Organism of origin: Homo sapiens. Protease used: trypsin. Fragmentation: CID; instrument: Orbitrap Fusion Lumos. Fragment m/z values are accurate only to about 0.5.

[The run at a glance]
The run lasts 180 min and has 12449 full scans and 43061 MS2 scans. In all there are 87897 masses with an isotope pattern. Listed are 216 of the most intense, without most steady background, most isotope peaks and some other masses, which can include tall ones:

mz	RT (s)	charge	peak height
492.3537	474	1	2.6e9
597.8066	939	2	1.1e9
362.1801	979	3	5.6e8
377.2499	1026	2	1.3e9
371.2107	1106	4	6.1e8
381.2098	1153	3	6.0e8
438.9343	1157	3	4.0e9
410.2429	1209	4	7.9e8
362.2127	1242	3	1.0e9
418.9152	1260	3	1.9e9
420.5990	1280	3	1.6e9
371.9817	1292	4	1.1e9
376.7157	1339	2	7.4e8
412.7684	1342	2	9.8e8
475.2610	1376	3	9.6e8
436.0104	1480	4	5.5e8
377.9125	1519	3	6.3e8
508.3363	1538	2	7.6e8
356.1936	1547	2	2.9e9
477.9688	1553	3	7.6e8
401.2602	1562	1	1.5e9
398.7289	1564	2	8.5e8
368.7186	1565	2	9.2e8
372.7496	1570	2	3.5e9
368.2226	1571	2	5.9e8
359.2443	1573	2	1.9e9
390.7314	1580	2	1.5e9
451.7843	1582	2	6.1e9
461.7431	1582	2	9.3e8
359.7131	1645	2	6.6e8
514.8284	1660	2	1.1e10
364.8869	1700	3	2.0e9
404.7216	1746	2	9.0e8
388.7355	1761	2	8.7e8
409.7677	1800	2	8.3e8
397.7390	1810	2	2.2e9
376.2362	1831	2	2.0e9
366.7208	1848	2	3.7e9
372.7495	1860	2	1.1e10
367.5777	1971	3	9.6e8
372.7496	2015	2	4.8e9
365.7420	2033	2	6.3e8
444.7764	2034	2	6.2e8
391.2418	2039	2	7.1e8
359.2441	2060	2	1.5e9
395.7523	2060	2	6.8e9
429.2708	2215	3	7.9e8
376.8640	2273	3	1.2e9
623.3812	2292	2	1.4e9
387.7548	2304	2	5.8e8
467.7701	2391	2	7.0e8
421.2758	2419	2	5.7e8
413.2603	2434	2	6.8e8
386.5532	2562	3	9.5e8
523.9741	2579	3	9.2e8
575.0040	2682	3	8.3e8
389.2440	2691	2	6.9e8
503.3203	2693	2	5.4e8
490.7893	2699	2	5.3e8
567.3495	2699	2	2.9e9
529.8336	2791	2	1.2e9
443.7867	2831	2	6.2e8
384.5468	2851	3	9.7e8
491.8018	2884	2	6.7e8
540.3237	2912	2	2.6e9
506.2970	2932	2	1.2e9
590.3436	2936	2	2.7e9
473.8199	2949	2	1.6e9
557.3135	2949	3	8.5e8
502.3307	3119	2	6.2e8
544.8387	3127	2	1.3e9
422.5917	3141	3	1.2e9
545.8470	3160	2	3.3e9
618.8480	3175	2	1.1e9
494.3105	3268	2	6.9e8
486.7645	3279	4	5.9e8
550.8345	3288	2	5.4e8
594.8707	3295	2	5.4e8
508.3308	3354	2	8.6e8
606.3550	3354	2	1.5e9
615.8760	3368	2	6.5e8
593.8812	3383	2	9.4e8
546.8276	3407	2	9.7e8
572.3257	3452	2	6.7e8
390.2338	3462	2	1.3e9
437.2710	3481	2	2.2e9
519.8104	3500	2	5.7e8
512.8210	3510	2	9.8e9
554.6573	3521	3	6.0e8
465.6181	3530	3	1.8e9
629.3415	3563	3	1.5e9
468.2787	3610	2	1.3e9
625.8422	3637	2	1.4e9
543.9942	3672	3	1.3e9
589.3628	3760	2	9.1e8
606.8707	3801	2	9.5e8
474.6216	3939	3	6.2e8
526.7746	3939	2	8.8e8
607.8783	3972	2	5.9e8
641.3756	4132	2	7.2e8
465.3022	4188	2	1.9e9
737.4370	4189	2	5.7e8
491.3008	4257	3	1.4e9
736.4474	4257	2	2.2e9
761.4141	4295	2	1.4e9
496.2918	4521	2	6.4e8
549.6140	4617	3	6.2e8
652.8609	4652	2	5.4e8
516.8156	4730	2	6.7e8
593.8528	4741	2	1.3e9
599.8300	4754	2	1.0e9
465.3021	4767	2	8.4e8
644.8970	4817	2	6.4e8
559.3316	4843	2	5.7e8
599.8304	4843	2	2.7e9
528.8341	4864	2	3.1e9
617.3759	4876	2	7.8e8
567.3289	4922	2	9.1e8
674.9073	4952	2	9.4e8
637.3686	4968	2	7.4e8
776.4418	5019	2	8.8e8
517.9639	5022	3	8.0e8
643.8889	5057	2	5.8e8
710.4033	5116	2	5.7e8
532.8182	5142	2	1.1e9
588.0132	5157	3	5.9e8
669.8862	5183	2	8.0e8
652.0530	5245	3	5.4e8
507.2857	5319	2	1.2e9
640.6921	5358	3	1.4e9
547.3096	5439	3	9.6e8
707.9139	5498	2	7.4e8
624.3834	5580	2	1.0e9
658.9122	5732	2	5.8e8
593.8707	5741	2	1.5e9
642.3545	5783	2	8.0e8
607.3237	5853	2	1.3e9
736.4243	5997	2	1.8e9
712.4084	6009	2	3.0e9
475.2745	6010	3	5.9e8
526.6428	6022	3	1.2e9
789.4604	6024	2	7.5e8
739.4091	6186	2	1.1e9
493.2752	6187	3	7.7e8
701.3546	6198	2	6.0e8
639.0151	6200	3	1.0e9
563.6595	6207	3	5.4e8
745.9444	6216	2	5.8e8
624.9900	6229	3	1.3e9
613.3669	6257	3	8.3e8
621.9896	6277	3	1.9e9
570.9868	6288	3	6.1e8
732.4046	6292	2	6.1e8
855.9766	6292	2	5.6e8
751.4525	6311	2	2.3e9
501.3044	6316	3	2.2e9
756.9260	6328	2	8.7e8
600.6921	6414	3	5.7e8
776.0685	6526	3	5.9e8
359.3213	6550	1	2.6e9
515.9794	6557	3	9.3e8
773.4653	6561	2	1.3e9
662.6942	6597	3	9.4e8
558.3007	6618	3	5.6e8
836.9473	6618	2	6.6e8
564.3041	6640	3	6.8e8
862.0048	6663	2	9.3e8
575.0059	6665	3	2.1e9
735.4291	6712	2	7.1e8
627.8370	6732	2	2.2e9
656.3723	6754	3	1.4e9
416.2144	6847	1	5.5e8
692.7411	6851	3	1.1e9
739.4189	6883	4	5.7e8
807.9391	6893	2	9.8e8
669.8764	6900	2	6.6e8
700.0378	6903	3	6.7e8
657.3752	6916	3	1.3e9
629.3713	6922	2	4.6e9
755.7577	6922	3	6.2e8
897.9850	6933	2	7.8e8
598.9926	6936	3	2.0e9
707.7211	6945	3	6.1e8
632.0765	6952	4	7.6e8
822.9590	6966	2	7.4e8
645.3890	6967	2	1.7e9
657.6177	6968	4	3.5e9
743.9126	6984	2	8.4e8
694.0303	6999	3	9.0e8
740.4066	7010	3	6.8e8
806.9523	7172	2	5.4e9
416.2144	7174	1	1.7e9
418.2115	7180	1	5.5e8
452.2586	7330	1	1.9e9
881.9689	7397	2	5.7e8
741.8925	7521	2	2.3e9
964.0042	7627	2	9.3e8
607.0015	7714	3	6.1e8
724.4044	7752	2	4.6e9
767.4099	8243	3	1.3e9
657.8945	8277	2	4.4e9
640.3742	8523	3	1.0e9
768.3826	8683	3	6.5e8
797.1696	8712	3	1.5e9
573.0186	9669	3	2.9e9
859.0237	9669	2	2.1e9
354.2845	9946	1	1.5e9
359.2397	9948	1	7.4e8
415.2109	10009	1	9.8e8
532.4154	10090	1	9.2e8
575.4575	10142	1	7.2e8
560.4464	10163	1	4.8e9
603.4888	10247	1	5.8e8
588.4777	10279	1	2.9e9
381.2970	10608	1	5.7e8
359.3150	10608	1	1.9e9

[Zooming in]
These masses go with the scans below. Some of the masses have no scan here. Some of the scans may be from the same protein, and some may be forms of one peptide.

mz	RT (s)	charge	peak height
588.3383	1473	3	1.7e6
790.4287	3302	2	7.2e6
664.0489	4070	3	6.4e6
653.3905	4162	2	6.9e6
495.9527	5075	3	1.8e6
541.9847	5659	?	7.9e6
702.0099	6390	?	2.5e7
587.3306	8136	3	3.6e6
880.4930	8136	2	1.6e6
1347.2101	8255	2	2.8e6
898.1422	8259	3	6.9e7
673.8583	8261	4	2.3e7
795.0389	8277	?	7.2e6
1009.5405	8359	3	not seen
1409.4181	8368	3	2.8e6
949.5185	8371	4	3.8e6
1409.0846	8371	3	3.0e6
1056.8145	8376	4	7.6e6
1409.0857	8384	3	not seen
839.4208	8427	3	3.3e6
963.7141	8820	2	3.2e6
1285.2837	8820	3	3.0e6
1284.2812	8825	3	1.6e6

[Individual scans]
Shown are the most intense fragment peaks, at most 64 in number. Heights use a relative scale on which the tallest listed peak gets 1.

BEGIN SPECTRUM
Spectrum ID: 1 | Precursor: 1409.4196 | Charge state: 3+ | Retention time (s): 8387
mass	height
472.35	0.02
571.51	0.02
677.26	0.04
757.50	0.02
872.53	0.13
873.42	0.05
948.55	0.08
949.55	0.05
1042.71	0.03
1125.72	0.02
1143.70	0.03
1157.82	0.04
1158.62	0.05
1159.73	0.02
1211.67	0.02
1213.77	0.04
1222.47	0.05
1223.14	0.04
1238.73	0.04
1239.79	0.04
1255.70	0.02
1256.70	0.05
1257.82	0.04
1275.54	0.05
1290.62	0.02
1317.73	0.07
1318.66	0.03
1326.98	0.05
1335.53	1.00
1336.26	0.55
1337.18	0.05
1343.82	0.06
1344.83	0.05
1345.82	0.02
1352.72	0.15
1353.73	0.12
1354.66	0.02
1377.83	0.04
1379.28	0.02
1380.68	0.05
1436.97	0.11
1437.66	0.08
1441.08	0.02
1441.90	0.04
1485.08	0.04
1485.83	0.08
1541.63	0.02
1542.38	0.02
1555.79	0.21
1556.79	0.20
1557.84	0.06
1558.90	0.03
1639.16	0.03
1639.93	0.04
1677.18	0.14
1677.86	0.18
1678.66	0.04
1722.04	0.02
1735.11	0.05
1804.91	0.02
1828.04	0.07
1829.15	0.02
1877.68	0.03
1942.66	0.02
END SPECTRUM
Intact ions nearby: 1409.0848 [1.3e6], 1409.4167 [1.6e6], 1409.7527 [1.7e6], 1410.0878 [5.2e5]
Call: [TMT6plex]-LEVSVDGLTLSPDPEERPGAEGAPLLPPPLPPPSPPGSGR picked at isotope +2
Conf.: 99%
Marked peaks: y27(2+) = 1335.53, b13 = 1555.79, b13 13C = 1556.79, y14 = 1352.72, y34(2+) = 1677.18, b6 = 872.53, y14 13C = 1353.73, b26(2+) = 1436.97, y10 = 948.55, b11 = 1343.82, y25(2+) = 1222.47, y10 13C = 949.55, b6 13C = 873.42, b11 13C = 1344.83, b10 = 1256.70, y12 = 1158.62, y24(2+) = 1157.82, b10 13C = 1257.82, b8 = 1042.71, b9 = 1143.70, y31(2+) = 1541.63, b9-H2O = 1125.72, y13 = 1255.70, b2 = 472.35, b5 = 757.50, y12 13C = 1159.73

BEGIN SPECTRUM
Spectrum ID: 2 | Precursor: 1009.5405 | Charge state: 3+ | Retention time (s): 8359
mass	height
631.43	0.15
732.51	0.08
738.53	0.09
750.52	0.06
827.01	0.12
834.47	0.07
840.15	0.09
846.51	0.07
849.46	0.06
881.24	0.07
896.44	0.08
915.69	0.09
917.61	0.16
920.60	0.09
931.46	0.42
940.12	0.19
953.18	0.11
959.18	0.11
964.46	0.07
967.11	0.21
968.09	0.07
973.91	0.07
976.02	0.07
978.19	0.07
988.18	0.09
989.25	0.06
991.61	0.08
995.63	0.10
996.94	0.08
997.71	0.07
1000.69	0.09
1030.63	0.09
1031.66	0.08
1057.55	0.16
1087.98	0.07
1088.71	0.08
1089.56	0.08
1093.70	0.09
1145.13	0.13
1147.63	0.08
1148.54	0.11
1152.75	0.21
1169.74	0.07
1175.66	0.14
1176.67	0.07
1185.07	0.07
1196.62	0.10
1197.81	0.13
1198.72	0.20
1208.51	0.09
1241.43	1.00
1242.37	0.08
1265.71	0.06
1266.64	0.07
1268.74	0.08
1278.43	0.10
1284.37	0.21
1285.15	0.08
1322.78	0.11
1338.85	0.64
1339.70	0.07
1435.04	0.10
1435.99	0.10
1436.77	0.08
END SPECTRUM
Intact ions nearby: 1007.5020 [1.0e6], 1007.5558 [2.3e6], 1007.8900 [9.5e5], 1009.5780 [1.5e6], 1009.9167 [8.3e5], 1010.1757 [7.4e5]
Call: [TMT6plex]-RAETHENEPGPLTVGDELLSQFK[TMT6plex] picked at isotope +1
Conf.: 70%
Marked peaks: b16(2+) = 967.11, b8 = 1196.62, y4 = 738.53, y15(2+) = 915.69, y7 = 1093.70, y8 = 1208.51, y5-NH3 = 834.47, y6 = 964.46, b18(2+) = 1087.98, y9 = 1265.71

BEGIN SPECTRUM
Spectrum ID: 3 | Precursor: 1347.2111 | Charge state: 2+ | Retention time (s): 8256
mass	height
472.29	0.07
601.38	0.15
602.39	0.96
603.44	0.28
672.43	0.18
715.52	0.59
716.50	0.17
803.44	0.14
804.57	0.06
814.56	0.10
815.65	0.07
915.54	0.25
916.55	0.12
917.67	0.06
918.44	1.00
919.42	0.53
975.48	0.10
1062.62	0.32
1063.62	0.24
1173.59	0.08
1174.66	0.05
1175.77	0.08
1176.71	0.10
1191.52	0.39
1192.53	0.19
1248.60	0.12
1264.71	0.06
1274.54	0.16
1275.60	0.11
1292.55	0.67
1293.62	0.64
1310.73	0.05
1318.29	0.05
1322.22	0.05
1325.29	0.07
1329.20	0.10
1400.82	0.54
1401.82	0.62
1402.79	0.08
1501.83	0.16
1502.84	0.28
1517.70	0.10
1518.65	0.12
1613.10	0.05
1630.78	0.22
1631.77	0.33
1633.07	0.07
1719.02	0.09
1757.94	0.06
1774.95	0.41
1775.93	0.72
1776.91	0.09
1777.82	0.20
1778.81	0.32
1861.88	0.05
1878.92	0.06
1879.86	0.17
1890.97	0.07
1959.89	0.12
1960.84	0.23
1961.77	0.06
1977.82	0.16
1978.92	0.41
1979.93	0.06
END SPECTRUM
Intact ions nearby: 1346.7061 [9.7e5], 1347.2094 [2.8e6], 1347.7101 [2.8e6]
Call: [TMT6plex]-IEEAMDGSETPQLFTVLPEK[TMT6plex] picked at isotope +1
Conf.: 95%
Marked peaks: b6 = 918.44, y3 = 602.39, b10 = 1292.55, b10 13C = 1293.62, y4 = 715.52, y10 = 1400.82, b6 13C = 919.42, y14 = 1774.95, b9 = 1191.52, y7 = 1062.62, y3 13C = 603.44, y6 = 915.54, y7 13C = 1063.62, b16-NH3 = 1960.84, b13 = 1630.78, b14 = 1777.82, b9 13C = 1192.53, b4 = 672.43, y4 13C = 716.50, y11 = 1501.83, b10-H2O = 1274.54, b16 = 1977.82, b3 = 601.38, b5 = 803.44, y6 13C = 916.55, b16-H2O = 1959.89, b10-H2O 13C = 1275.60, b7 = 975.48, b12 = 1517.70, y5 = 814.56, y8 or y19(2+) = 1175.77, b9-H2O = 1173.59, b2 = 472.29, y14-NH3 = 1757.94, b15 = 1878.92, b5 13C = 804.57, b16-NH3 13C = 1961.77, a10 = 1264.71, b9-H2O 13C = 1174.66, b15-NH3 = 1861.88

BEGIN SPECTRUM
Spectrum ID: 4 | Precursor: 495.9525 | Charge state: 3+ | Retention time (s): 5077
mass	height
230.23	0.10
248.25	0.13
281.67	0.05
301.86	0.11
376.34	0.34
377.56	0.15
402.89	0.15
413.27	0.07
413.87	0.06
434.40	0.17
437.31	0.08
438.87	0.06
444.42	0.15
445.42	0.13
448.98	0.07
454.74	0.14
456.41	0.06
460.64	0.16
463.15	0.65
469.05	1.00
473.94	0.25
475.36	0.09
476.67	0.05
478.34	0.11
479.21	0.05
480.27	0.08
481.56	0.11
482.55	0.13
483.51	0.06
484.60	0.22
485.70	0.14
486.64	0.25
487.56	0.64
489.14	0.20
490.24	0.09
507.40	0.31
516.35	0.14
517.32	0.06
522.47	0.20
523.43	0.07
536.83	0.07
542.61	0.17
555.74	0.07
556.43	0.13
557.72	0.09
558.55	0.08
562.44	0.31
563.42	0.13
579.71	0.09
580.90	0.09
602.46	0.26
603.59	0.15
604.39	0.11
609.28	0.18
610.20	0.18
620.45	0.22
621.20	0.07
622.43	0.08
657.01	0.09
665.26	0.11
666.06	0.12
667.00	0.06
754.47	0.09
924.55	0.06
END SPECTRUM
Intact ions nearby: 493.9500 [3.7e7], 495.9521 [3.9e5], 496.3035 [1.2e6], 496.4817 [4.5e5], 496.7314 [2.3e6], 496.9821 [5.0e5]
Call: [TMT6plex]-SQAPPDVWK[TMT6plex]
Conf.: 90%
Marked peaks: b7(2+) = 463.15, y1 = 376.34, y2 = 562.44, b3 = 516.35, y2 13C = 563.42, y5(2+) = 437.31, b6(2+) = 413.27, b3 13C = 517.32, b7 = 924.55, y2(2+) = 281.67

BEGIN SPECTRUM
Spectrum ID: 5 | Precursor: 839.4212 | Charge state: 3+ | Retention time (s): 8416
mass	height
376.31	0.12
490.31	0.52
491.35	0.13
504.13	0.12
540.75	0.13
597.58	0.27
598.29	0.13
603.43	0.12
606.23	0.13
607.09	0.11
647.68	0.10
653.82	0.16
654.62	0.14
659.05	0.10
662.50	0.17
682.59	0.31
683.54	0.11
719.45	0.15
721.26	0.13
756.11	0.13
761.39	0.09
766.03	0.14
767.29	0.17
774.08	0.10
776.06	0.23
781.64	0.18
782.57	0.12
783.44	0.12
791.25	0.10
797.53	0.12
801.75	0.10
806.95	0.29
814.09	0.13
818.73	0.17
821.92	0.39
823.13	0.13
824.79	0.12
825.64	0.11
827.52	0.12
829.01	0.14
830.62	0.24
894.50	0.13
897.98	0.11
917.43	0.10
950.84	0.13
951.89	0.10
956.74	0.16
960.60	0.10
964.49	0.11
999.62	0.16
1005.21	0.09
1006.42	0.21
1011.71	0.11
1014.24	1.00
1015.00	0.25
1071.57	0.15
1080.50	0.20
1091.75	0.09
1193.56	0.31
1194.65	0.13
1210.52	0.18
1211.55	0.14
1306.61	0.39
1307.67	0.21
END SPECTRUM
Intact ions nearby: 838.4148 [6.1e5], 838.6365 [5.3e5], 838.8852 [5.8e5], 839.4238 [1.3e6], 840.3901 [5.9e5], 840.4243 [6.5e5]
Call: [TMT6plex]-QEDWEYIIGFC[Carbamidomethyl]DQINK[TMT6plex]
Conf.: 99%
Marked peaks: b14(2+) = 1014.24, y2 = 490.31, b8 = 1306.61, b9(2+) = 682.59, b7 = 1193.56, y6 = 1006.42, b8 13C = 1307.67, b6 = 1080.50, y8 = 1210.52, y9(2+) = 662.50, y8 13C = 1211.55, b10(2+) = 756.11, y2 13C = 491.35, b7 13C = 1194.65, y1 = 376.31, y3 = 603.43, b5 = 917.43

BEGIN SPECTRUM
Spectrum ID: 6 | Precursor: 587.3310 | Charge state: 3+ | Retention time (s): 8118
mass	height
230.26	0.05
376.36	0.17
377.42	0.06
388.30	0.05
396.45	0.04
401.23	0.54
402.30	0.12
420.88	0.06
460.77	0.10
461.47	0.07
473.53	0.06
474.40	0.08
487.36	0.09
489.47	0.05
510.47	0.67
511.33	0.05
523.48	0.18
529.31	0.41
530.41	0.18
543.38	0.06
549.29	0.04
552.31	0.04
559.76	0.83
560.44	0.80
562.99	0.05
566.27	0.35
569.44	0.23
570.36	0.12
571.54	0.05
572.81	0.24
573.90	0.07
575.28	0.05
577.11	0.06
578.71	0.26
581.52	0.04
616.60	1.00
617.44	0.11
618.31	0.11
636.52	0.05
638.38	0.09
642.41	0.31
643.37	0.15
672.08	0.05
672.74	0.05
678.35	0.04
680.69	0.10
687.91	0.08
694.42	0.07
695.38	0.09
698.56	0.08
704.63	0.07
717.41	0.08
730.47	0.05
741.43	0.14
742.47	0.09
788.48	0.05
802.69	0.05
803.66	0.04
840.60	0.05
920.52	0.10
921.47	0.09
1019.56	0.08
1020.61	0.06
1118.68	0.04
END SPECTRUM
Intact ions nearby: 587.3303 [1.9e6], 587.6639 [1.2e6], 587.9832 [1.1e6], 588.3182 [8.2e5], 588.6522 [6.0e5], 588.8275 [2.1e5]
Call: [TMT6plex]-TFAELEVVLQPER
Conf.: 99%
Marked peaks: b9(2+) = 616.60, b8(2+) = 559.76, b7(2+) = 510.47, y3 = 401.23, y4 = 529.31, y5 = 642.41, y4 13C = 530.41, y5 13C = 643.37, y6 = 741.43, y3 13C = 402.30, b6(2+) = 460.77, b10(2+) = 680.69, b6 = 920.52, y6 13C = 742.47, b7 = 1019.56, b7 13C = 1020.61, y7(2+) = 420.88, y7 = 840.60, b3 = 549.29, b4 = 678.35, b8 = 1118.68

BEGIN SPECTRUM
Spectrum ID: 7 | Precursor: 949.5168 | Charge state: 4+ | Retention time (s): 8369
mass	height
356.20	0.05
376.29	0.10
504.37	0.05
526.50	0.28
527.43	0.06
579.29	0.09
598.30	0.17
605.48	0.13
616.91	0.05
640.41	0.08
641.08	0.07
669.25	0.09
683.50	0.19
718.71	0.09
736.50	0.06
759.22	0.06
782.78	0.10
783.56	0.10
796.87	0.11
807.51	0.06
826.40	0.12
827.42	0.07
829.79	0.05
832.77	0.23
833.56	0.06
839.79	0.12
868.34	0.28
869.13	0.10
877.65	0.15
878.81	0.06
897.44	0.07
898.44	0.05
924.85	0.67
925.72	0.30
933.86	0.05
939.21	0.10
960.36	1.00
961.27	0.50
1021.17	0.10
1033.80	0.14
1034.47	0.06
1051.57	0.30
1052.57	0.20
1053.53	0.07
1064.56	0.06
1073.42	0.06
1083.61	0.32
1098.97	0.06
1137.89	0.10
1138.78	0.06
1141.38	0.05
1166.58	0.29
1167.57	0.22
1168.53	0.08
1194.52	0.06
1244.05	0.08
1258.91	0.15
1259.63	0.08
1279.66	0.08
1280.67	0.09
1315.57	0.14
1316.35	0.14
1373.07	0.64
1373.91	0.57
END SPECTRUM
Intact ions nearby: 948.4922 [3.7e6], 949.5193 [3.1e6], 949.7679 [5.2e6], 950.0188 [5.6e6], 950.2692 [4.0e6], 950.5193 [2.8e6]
Call: [TMT6plex]-K[TMT6plex]GPAPELQGVEVALAPEELELDPM[Oxidation]AMTQK[TMT6plex]
Conf.: 95%
Marked peaks: b15(2+) = 960.36, b14(2+) = 924.85, b22(2+) = 1373.07, y7 = 1051.57, y8 = 1166.58, b13(2+) = 868.34, y7(2+) = 526.50, b12(2+) = 832.77, y8 13C = 1167.57, y7 13C = 1052.57, y21(2+) or b20(2+) = 1258.91, b21(2+) = 1315.57, y3 = 605.48, y1 = 376.29, b18(2+) = 1137.89, y14(2+) = 939.21, b9(2+) = 669.25, b10(2+) = 718.71, b19(2+) = 1194.52, b17(2+) = 1073.42, y7-NH3 = 1034.47, y4 = 736.50, y5 = 807.51, y2 = 504.37

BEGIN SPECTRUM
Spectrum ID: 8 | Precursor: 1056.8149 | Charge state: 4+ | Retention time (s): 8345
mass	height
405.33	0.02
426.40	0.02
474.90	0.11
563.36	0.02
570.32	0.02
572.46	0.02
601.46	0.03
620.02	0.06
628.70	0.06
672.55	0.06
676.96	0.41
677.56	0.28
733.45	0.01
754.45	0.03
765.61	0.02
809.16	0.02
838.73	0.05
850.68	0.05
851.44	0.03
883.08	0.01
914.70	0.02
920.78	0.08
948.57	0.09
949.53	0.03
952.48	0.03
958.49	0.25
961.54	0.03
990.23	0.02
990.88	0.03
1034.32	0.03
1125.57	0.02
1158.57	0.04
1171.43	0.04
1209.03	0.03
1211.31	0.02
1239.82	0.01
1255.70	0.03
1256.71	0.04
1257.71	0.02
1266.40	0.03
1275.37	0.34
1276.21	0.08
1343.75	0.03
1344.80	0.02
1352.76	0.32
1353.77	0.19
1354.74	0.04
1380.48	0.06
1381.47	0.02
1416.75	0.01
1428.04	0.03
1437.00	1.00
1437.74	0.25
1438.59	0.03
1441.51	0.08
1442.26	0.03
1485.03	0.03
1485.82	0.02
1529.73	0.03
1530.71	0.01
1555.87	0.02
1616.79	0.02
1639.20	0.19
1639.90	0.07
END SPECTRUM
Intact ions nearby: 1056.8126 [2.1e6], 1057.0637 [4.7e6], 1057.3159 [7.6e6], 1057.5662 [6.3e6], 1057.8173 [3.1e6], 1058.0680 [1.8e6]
Call: [TMT6plex]-LEVSVDGLTLSPDPEERPGAEGAPLLPPPLPPPSPPGSGR
Conf.: 90%
Marked peaks: b26(2+) = 1437.00, y14(2+) = 676.96, b23(2+) = 1275.37, y14 = 1352.76, y20-NH3(2+) or y20-H2O(2+) = 958.49, b30(2+) = 1639.20, y14 13C = 1353.77, y10(2+) = 474.90, y10 = 948.57, y29(2+) = 1441.51, b25(2+) = 1380.48, y17(2+) = 838.73, b10 = 1256.71, y12 = 1158.57, b17(2+) = 1034.32, y10 13C = 949.53, y30(2+) = 1485.03, y13 = 1255.70, y8 = 754.45, b11 = 1343.75, y6 = 570.32, b13 = 1555.87, b10 13C = 1257.71, b11 13C = 1344.80

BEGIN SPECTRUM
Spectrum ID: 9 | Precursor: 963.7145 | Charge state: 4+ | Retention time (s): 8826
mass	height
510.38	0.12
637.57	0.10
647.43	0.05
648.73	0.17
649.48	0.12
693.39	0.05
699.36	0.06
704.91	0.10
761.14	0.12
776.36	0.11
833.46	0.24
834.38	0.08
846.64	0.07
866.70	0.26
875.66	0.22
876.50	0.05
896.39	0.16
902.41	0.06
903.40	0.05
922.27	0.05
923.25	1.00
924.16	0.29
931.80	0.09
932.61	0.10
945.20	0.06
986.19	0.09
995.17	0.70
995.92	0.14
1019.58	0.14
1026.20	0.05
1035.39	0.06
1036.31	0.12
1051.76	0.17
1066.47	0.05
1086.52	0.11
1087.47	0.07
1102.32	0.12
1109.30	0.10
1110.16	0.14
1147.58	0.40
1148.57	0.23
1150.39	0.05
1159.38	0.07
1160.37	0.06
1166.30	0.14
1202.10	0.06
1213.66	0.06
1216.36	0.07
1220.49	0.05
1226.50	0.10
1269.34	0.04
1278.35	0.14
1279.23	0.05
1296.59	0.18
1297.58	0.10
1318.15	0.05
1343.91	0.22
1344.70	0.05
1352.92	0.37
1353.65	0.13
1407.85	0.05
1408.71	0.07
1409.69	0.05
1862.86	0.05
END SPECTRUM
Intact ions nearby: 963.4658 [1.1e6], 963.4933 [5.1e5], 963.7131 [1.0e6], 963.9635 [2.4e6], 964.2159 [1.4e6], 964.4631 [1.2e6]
Call: [TMT6plex]-ASPNSFWQPYIQTLPSEYDTPLYFEEDEVR picked at isotope +1
Conf.: 98%
Marked peaks: y7 = 923.25, y16(2+) = 995.17, b8 = 1147.58, y22(2+) = 1352.92, y7 13C = 924.16, b6 = 833.46, b8 13C = 1148.57, b13(2+) = 875.66, y10 = 1296.59, y17(2+) = 1051.76, y10(2+) = 648.73, b7 = 1019.58, y19(2+) = 1166.30, b20(2+) = 1278.35, b7(2+) = 510.38, b11(2+) = 761.14, y18(2+) = 1102.32, y6 = 776.36, y8 = 1086.52, y10 13C = 1297.58, b6 13C = 834.38, y8 13C = 1087.47, y20-H2O(2+) = 1213.66, y11(2+) = 699.36, y5 = 647.43, b14 = 1862.86, b20-H2O(2+) = 1269.34

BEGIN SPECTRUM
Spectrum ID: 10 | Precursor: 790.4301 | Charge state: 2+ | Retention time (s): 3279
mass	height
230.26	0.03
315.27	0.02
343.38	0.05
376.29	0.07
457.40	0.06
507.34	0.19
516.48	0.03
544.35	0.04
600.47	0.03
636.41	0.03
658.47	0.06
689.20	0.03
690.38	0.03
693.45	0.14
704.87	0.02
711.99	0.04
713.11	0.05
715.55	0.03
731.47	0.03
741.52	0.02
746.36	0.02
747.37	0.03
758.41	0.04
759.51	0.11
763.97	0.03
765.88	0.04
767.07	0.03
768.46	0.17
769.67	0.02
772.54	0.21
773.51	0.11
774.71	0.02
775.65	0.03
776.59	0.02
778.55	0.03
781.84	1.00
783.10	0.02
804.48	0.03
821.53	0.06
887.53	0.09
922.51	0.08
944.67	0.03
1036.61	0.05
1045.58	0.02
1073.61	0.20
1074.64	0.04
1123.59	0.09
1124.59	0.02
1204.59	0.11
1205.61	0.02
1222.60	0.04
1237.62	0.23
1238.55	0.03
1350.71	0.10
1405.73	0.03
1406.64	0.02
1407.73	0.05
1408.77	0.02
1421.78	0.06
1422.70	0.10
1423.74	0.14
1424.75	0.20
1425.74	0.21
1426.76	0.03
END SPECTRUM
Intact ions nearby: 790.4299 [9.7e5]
Call: [TMT6plex]-LNSNTQGEMK[TMT6plex]
Conf.: 99%
Marked peaks: precursor-H2O(2+) = 781.84, y9 = 1237.62, b8 = 1073.61, y2 = 507.34, y4 = 693.45, b5 = 759.51, b9 = 1204.59, b6 = 887.53, y8 = 1123.59, y6 = 922.51, y1 = 376.29, b4 = 658.47, y5 = 821.53, b2 = 457.40, b1 = 343.38, y7 = 1036.61, b3 = 544.35, b8 13C = 1074.64, y9 13C = 1238.55, y3 = 636.41, b7 = 944.67, a5 = 731.47, a3 = 516.48, y5-NH3 = 804.48, a1 = 315.27, b9 13C = 1205.61, b5-H2O = 741.52, y8 13C = 1124.59, a8 = 1045.58

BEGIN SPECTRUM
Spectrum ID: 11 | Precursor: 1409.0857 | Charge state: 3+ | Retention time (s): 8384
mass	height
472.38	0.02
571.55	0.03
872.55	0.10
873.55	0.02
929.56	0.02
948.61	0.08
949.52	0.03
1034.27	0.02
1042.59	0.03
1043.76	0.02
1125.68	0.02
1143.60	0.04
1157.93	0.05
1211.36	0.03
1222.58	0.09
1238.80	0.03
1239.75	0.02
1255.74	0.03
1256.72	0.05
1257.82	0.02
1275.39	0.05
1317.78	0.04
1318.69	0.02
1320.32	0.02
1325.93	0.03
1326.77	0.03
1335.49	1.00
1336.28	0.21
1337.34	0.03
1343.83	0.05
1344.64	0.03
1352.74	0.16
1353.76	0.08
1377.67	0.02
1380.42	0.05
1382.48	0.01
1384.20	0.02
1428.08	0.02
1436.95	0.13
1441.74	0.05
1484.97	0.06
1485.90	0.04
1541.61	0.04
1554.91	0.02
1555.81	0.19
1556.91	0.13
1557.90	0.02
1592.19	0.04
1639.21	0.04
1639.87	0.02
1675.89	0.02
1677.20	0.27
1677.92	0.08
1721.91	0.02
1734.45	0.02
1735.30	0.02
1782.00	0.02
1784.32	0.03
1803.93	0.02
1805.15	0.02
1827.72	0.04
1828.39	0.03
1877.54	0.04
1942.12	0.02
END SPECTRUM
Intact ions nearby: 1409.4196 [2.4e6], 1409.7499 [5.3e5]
Call: [TMT6plex]-LEVSVDGLTLSPDPEERPGAEGAPLLPPPLPPPSPPGSGR picked at isotope +1
Conf.: 99%
Marked peaks: y27(2+) = 1335.49, y34(2+) = 1677.20, b13 = 1555.81, y14 = 1352.74, b26(2+) = 1436.95, b13 13C = 1556.91, b6 = 872.55, y25(2+) = 1222.58, y10 = 948.61, y14 13C = 1353.76, y30(2+) = 1484.97, b23(2+) = 1275.39, b25(2+) = 1380.42, b10 = 1256.72, b11 = 1343.83, y24(2+) = 1157.93, y29(2+) = 1441.74, b9 = 1143.60, y31(2+) = 1541.61, b8 = 1042.59, b11 13C = 1344.64, b21(2+) = 1211.36, y10 13C = 949.52, y13 = 1255.74, y35(2+) = 1734.45, y17 = 1675.89, b7 = 929.56, b6 13C = 873.55, b15 = 1782.00, b10 13C = 1257.82, b8 13C = 1043.76

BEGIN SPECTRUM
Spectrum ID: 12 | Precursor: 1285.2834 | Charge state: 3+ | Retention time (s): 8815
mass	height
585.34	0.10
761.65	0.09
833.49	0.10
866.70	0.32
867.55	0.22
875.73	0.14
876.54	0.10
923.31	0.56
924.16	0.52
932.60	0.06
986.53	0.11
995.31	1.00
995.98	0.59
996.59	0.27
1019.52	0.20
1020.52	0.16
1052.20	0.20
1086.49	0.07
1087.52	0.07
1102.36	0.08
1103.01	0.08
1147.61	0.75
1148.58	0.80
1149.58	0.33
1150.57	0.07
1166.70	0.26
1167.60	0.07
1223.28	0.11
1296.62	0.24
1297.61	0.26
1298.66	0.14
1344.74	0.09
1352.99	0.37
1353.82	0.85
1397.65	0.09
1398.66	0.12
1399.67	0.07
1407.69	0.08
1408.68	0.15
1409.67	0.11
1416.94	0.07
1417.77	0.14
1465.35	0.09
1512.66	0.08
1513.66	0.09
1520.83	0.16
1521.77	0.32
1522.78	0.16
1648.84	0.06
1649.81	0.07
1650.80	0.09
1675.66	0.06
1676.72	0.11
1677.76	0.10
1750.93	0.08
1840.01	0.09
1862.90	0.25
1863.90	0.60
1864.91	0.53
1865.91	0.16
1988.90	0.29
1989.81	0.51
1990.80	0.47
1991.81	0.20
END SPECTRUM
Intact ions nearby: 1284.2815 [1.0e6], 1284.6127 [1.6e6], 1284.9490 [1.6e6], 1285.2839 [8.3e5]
Call: [TMT6plex]-ASPNSFWQPYIQTLPSEYDTPLYFEEDEVR picked at isotope +3
Conf.: 60%
Other candidates: [TMT6plex]-ASPNSFWQPYIQ[Deamidated]TLPSEYDTPLYFEEDEVR picked at isotope +2 (confidence 10%); [TMT6plex]-ASPNSFWQ[Deamidated]PYIQTLPSEYDTPLYFEEDEVR picked at isotope +2 (confidence 10%); [TMT6plex]-ASPN[Deamidated]SFWQPYIQTLPSEYDTPLYFEEDEVR picked at isotope +2 (confidence 5%)
A deamidated peptide is hard to tell from a heavier isotope of the unmodified one.
Marked peaks, taking the likeliest candidate: y16(2+) = 995.31, b8 = 1147.61, y7 = 923.31, y22(2+) = 1352.99, y16 = 1988.90, b14 = 1862.90, y10 = 1296.62, b7 = 1019.52, b11 = 1520.83, b7 13C = 1020.52, b6 = 833.49, y12 13C = 1513.66, y11 = 1397.65, b10 = 1407.69, y12 = 1512.66, y18(2+) = 1102.36, y8 = 1086.49, b12 13C = 1649.81, y23(2+) = 1416.94, b12 = 1648.84, y13 = 1675.66

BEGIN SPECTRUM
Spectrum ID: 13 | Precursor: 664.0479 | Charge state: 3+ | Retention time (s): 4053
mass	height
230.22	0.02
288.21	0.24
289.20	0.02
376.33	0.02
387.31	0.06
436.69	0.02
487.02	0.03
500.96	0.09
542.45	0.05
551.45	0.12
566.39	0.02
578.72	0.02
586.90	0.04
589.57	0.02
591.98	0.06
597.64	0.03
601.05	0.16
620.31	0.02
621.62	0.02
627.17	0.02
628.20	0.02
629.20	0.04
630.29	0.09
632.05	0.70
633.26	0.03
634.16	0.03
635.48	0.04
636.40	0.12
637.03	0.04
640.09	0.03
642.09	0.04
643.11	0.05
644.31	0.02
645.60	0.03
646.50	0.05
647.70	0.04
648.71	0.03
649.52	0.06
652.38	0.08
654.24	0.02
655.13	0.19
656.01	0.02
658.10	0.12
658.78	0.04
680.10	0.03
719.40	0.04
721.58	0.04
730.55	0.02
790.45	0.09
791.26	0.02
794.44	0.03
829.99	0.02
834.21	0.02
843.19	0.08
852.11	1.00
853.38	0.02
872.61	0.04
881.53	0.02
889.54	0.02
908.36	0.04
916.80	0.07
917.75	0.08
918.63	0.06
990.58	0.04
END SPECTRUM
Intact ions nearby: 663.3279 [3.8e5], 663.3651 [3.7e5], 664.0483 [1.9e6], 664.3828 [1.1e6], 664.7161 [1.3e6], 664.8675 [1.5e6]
Call: [TMT6plex]-K[TMT6plex]GEVQTVASTQDLR
Conf.: 99%
Marked peaks: b12(2+) = 852.11, y5 = 632.05, y2 = 288.21, b7(2+) = 601.05, b6(2+) or y10-NH3(2+) = 551.45, precursor-H2O(3+) = 658.10, b8(2+) = 636.40, y7 = 790.45, b5(2+) = 500.96, b12-H2O(2+) = 843.19, b4 = 872.61, y9 = 990.58, y6 = 719.40, b9(2+) = 680.10, b11(2+) = 794.44, b10(2+) = 730.55, y8 = 889.54, y7 13C = 791.26

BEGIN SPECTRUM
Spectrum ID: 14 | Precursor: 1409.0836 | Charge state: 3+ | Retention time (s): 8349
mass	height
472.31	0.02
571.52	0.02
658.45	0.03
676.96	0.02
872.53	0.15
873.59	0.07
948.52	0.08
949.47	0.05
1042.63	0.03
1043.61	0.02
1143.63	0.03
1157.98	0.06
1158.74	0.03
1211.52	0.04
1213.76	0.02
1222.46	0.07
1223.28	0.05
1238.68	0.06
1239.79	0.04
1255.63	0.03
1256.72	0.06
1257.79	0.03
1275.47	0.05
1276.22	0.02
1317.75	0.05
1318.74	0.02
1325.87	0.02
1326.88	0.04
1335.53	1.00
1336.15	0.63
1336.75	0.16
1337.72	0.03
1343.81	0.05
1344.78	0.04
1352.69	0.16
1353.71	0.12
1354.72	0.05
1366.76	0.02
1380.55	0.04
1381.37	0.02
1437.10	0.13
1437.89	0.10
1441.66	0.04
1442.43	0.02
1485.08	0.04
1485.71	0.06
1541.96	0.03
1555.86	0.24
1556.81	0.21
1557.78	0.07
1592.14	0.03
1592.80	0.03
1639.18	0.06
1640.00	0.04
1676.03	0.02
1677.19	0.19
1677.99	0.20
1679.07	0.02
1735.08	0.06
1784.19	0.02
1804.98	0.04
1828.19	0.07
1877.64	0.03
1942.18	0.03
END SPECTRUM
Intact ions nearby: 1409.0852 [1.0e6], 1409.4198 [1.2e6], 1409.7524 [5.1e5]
Call: unidentified

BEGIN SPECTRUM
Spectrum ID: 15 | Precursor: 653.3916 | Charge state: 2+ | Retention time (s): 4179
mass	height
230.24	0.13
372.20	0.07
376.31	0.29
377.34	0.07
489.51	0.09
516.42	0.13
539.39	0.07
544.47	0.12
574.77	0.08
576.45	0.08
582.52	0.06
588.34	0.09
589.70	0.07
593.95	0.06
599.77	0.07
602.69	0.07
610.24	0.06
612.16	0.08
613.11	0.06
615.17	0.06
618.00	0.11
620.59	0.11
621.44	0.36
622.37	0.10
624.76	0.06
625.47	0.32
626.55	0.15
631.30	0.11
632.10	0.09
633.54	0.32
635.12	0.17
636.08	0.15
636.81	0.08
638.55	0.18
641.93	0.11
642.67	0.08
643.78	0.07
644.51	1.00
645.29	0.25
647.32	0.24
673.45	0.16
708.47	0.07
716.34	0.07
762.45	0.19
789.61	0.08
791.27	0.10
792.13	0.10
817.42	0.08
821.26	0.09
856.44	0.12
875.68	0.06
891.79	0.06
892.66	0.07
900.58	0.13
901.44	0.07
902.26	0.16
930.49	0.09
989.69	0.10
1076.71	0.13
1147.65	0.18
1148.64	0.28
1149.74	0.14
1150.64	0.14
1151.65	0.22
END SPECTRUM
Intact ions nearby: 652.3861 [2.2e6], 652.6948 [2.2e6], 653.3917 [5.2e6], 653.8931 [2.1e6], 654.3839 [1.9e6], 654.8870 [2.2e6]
Call: [TMT6plex]-SNLEGSLK[TMT6plex]
Conf.: 99%
Marked peaks: precursor-H2O(2+) = 644.51, y4 = 633.54, y1 = 376.31, y5 = 762.45, b4 = 673.45, a3 = 516.42, b3 = 544.47, y7 = 989.69, b7 = 930.49, y2 = 489.51, y3 = 576.45, b6 = 817.42, a6 = 789.61, y1 13C = 377.34, y6 = 875.68

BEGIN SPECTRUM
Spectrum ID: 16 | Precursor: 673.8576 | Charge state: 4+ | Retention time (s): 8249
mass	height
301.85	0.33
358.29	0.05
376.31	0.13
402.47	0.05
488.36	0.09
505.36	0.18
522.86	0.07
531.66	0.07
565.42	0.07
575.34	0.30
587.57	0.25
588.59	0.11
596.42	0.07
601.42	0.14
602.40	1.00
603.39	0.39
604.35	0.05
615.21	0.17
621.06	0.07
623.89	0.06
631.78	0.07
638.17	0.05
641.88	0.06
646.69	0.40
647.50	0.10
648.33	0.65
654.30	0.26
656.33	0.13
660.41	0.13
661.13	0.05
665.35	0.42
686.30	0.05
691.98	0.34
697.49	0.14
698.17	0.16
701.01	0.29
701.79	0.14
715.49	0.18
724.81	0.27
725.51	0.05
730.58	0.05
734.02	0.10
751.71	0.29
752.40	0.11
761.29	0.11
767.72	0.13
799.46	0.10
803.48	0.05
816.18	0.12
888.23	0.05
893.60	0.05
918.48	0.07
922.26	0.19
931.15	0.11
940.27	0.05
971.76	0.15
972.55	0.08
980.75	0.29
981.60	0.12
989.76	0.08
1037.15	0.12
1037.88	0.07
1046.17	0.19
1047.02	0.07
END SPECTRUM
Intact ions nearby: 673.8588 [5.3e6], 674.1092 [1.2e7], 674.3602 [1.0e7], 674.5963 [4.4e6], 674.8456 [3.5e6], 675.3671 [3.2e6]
Call: [TMT6plex]-IEEAMDGSETPQLFTVLPEK[TMT6plex]
Conf.: 99%
Marked peaks: y3 = 602.40, b10(2+) = 646.69, y3 13C = 603.39, y10-H2O(2+) = 691.98, y3(2+) = 301.85, b16-H2O(2+) = 980.75, y10(2+) = 701.01, y11(2+) = 751.71, b4-H2O = 654.30, b17(2+) = 1046.17, y4 = 715.49, y2 = 505.36, y4-H2O = 697.49, b3 = 601.42, y1 = 376.31, y12(2+) or b13(2+) = 816.18, b17-H2O(2+) = 1037.15, b15-H2O(2+) = 931.15, y2-NH3 or b7(2+) = 488.36, b16(2+) = 989.76, b6 = 918.48, b5 = 803.48, y14(2+) = 888.23, b11-H2O(2+) = 686.30, b15(2+) = 940.27

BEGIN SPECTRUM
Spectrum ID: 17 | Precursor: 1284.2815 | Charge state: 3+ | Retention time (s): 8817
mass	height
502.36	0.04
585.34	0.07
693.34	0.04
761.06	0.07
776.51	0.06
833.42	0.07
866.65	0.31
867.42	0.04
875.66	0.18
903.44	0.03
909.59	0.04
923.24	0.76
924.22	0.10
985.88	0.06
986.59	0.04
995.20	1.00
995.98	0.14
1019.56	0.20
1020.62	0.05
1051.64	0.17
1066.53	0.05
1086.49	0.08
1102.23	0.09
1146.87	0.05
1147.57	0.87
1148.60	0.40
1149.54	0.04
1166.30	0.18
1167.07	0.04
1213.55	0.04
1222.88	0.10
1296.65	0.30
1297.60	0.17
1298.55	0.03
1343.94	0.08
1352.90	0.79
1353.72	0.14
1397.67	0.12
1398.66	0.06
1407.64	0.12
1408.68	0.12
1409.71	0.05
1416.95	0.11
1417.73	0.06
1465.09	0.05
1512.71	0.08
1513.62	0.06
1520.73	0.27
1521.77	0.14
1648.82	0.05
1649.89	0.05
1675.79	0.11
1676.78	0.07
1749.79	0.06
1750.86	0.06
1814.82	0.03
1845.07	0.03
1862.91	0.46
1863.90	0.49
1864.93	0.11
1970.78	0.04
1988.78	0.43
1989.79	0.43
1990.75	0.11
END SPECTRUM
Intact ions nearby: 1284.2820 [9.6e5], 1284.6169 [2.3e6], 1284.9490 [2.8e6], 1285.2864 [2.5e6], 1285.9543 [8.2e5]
Call: [TMT6plex]-ASPNSFWQPYIQTLPSEYDTPLYFEEDEVR
Conf.: 99%
Marked peaks: y16(2+) = 995.20, b8 = 1147.57, y22(2+) = 1352.90, y7 = 923.24, b14 13C = 1863.90, b14 = 1862.91, y16 = 1988.78, y16 13C = 1989.79, b8 13C = 1148.60, y10 = 1296.65, b11 = 1520.73, b7 = 1019.56, y19(2+) = 1166.30, b13(2+) = 875.66, y17(2+) = 1051.64, y10 13C = 1297.60, b11 13C = 1521.77, y11 = 1397.67, b10 = 1407.64, b10 13C = 1408.68, y23(2+) = 1416.95, y13 = 1675.79, y7 13C = 924.22, y20(2+) = 1222.88, y18(2+) = 1102.23, y12 = 1512.71, y8 = 1086.49, y13 13C = 1676.78, b6 = 833.42, y11 13C = 1398.66, b13 = 1749.79, b13 13C = 1750.86, y12 13C = 1513.62, y16-H2O(2+) = 985.88, b12 13C = 1649.89, b12 = 1648.82, b7 13C = 1020.62, y16-H2O = 1970.78, y20-H2O(2+) = 1213.55

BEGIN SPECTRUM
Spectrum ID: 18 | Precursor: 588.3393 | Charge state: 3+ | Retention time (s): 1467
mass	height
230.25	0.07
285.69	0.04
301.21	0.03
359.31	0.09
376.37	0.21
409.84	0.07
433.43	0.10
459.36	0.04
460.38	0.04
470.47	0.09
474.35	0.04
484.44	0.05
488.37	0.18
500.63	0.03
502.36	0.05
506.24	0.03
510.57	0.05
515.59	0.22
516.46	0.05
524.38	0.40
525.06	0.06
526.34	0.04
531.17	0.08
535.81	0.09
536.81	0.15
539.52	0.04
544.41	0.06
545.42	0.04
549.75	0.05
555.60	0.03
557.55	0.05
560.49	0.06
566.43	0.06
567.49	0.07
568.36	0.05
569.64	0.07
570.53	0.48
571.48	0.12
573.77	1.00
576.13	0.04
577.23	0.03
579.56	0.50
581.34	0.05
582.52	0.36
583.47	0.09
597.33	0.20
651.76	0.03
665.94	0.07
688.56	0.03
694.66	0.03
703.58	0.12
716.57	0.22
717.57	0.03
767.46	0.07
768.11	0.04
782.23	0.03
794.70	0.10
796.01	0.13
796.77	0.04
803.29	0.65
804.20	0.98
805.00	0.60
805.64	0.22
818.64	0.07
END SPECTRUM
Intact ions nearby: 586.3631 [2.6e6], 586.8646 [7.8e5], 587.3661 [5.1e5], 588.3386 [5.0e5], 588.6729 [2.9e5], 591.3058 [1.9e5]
Call: [TMT6plex]-K[TMT6plex]EQTPEHGK[TMT6plex] + a sodium ion in place of a proton (+21.982 Da) (site open)
Conf.: 90%
Marked peaks: y3 = 570.53, y7(2+) = 524.38, precursor-H2O(3+) = 582.52, b2 = 716.57, y7-H2O(2+) = 515.59, y1 = 376.37, b6(2+) = 597.33, y3 13C = 571.48, y2 = 433.43, y5 = 818.64, y5(2+) = 409.84, y6(2+) = 460.38, a2 = 688.56, b2 13C = 717.57

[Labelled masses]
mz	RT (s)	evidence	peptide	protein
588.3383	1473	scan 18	[TMT6plex]-K[TMT6plex]EQTPEHGK[TMT6plex] and a sodium ion in place of a proton (+21.982 Da), position not fixed by the fragments	RSL1D1
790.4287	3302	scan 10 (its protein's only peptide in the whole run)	[TMT6plex]-LNSNTQGEMK[TMT6plex]	PLAU (rests on one peptide)
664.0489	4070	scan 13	[TMT6plex]-K[TMT6plex]GEVQTVASTQDLR	ZBTB11
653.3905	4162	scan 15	[TMT6plex]-SNLEGSLK[TMT6plex]	CHD1
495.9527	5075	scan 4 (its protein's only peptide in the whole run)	[TMT6plex]-SQAPPDVWK[TMT6plex]	HPS6 (rests on one peptide)
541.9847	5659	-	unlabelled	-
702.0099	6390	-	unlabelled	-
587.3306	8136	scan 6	[TMT6plex]-TFAELEVVLQPER	ZBTB11
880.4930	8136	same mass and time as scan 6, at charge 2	[TMT6plex]-TFAELEVVLQPER	ZBTB11
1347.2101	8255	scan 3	[TMT6plex]-IEEAMDGSETPQLFTVLPEK[TMT6plex] picked at isotope +1	SF3B2
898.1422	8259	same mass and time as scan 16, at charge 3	[TMT6plex]-IEEAMDGSETPQLFTVLPEK[TMT6plex]	SF3B2
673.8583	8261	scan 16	[TMT6plex]-IEEAMDGSETPQLFTVLPEK[TMT6plex]	SF3B2
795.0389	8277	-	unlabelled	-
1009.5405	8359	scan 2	[TMT6plex]-RAETHENEPGPLTVGDELLSQFK[TMT6plex] picked at isotope +1 (uncertain)	CHD1, if the peptide is right
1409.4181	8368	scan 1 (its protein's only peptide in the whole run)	[TMT6plex]-LEVSVDGLTLSPDPEERPGAEGAPLLPPPLPPPSPPGSGR picked at isotope +2	ACBD3 (rests on one peptide)
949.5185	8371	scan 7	[TMT6plex]-K[TMT6plex]GPAPELQGVEVALAPEELELDPM[Oxidation]AMTQK[TMT6plex]	SF3B2
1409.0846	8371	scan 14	unlabelled	-
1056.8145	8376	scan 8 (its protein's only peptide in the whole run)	[TMT6plex]-LEVSVDGLTLSPDPEERPGAEGAPLLPPPLPPPSPPGSGR	ACBD3 (rests on one peptide)
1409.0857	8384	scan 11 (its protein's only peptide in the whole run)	[TMT6plex]-LEVSVDGLTLSPDPEERPGAEGAPLLPPPLPPPSPPGSGR picked at isotope +1	ACBD3 (rests on one peptide)
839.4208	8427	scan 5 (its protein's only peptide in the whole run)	[TMT6plex]-QEDWEYIIGFC[Carbamidomethyl]DQINK[TMT6plex]	GGA3 (rests on one peptide)
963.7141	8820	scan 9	[TMT6plex]-ASPNSFWQPYIQTLPSEYDTPLYFEEDEVR picked at isotope +1	SETD3
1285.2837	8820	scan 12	[TMT6plex]-ASPNSFWQPYIQTLPSEYDTPLYFEEDEVR picked at isotope +3 (uncertain)	SETD3
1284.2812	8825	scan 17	[TMT6plex]-ASPNSFWQPYIQTLPSEYDTPLYFEEDEVR	SETD3

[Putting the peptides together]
- Scans 3, 7 and 16: 2 peptides of Splicing factor 3B subunit 2 (SF3B2, Q13435). These scans cover residues 771-790 and 815-843 of its 895 residues.
- Scans 6 and 13: 2 peptides of Zinc finger and BTB domain-containing protein 11 (ZBTB11, O95625). These scans cover residues 58-70 and 321-334 of its 1053 residues.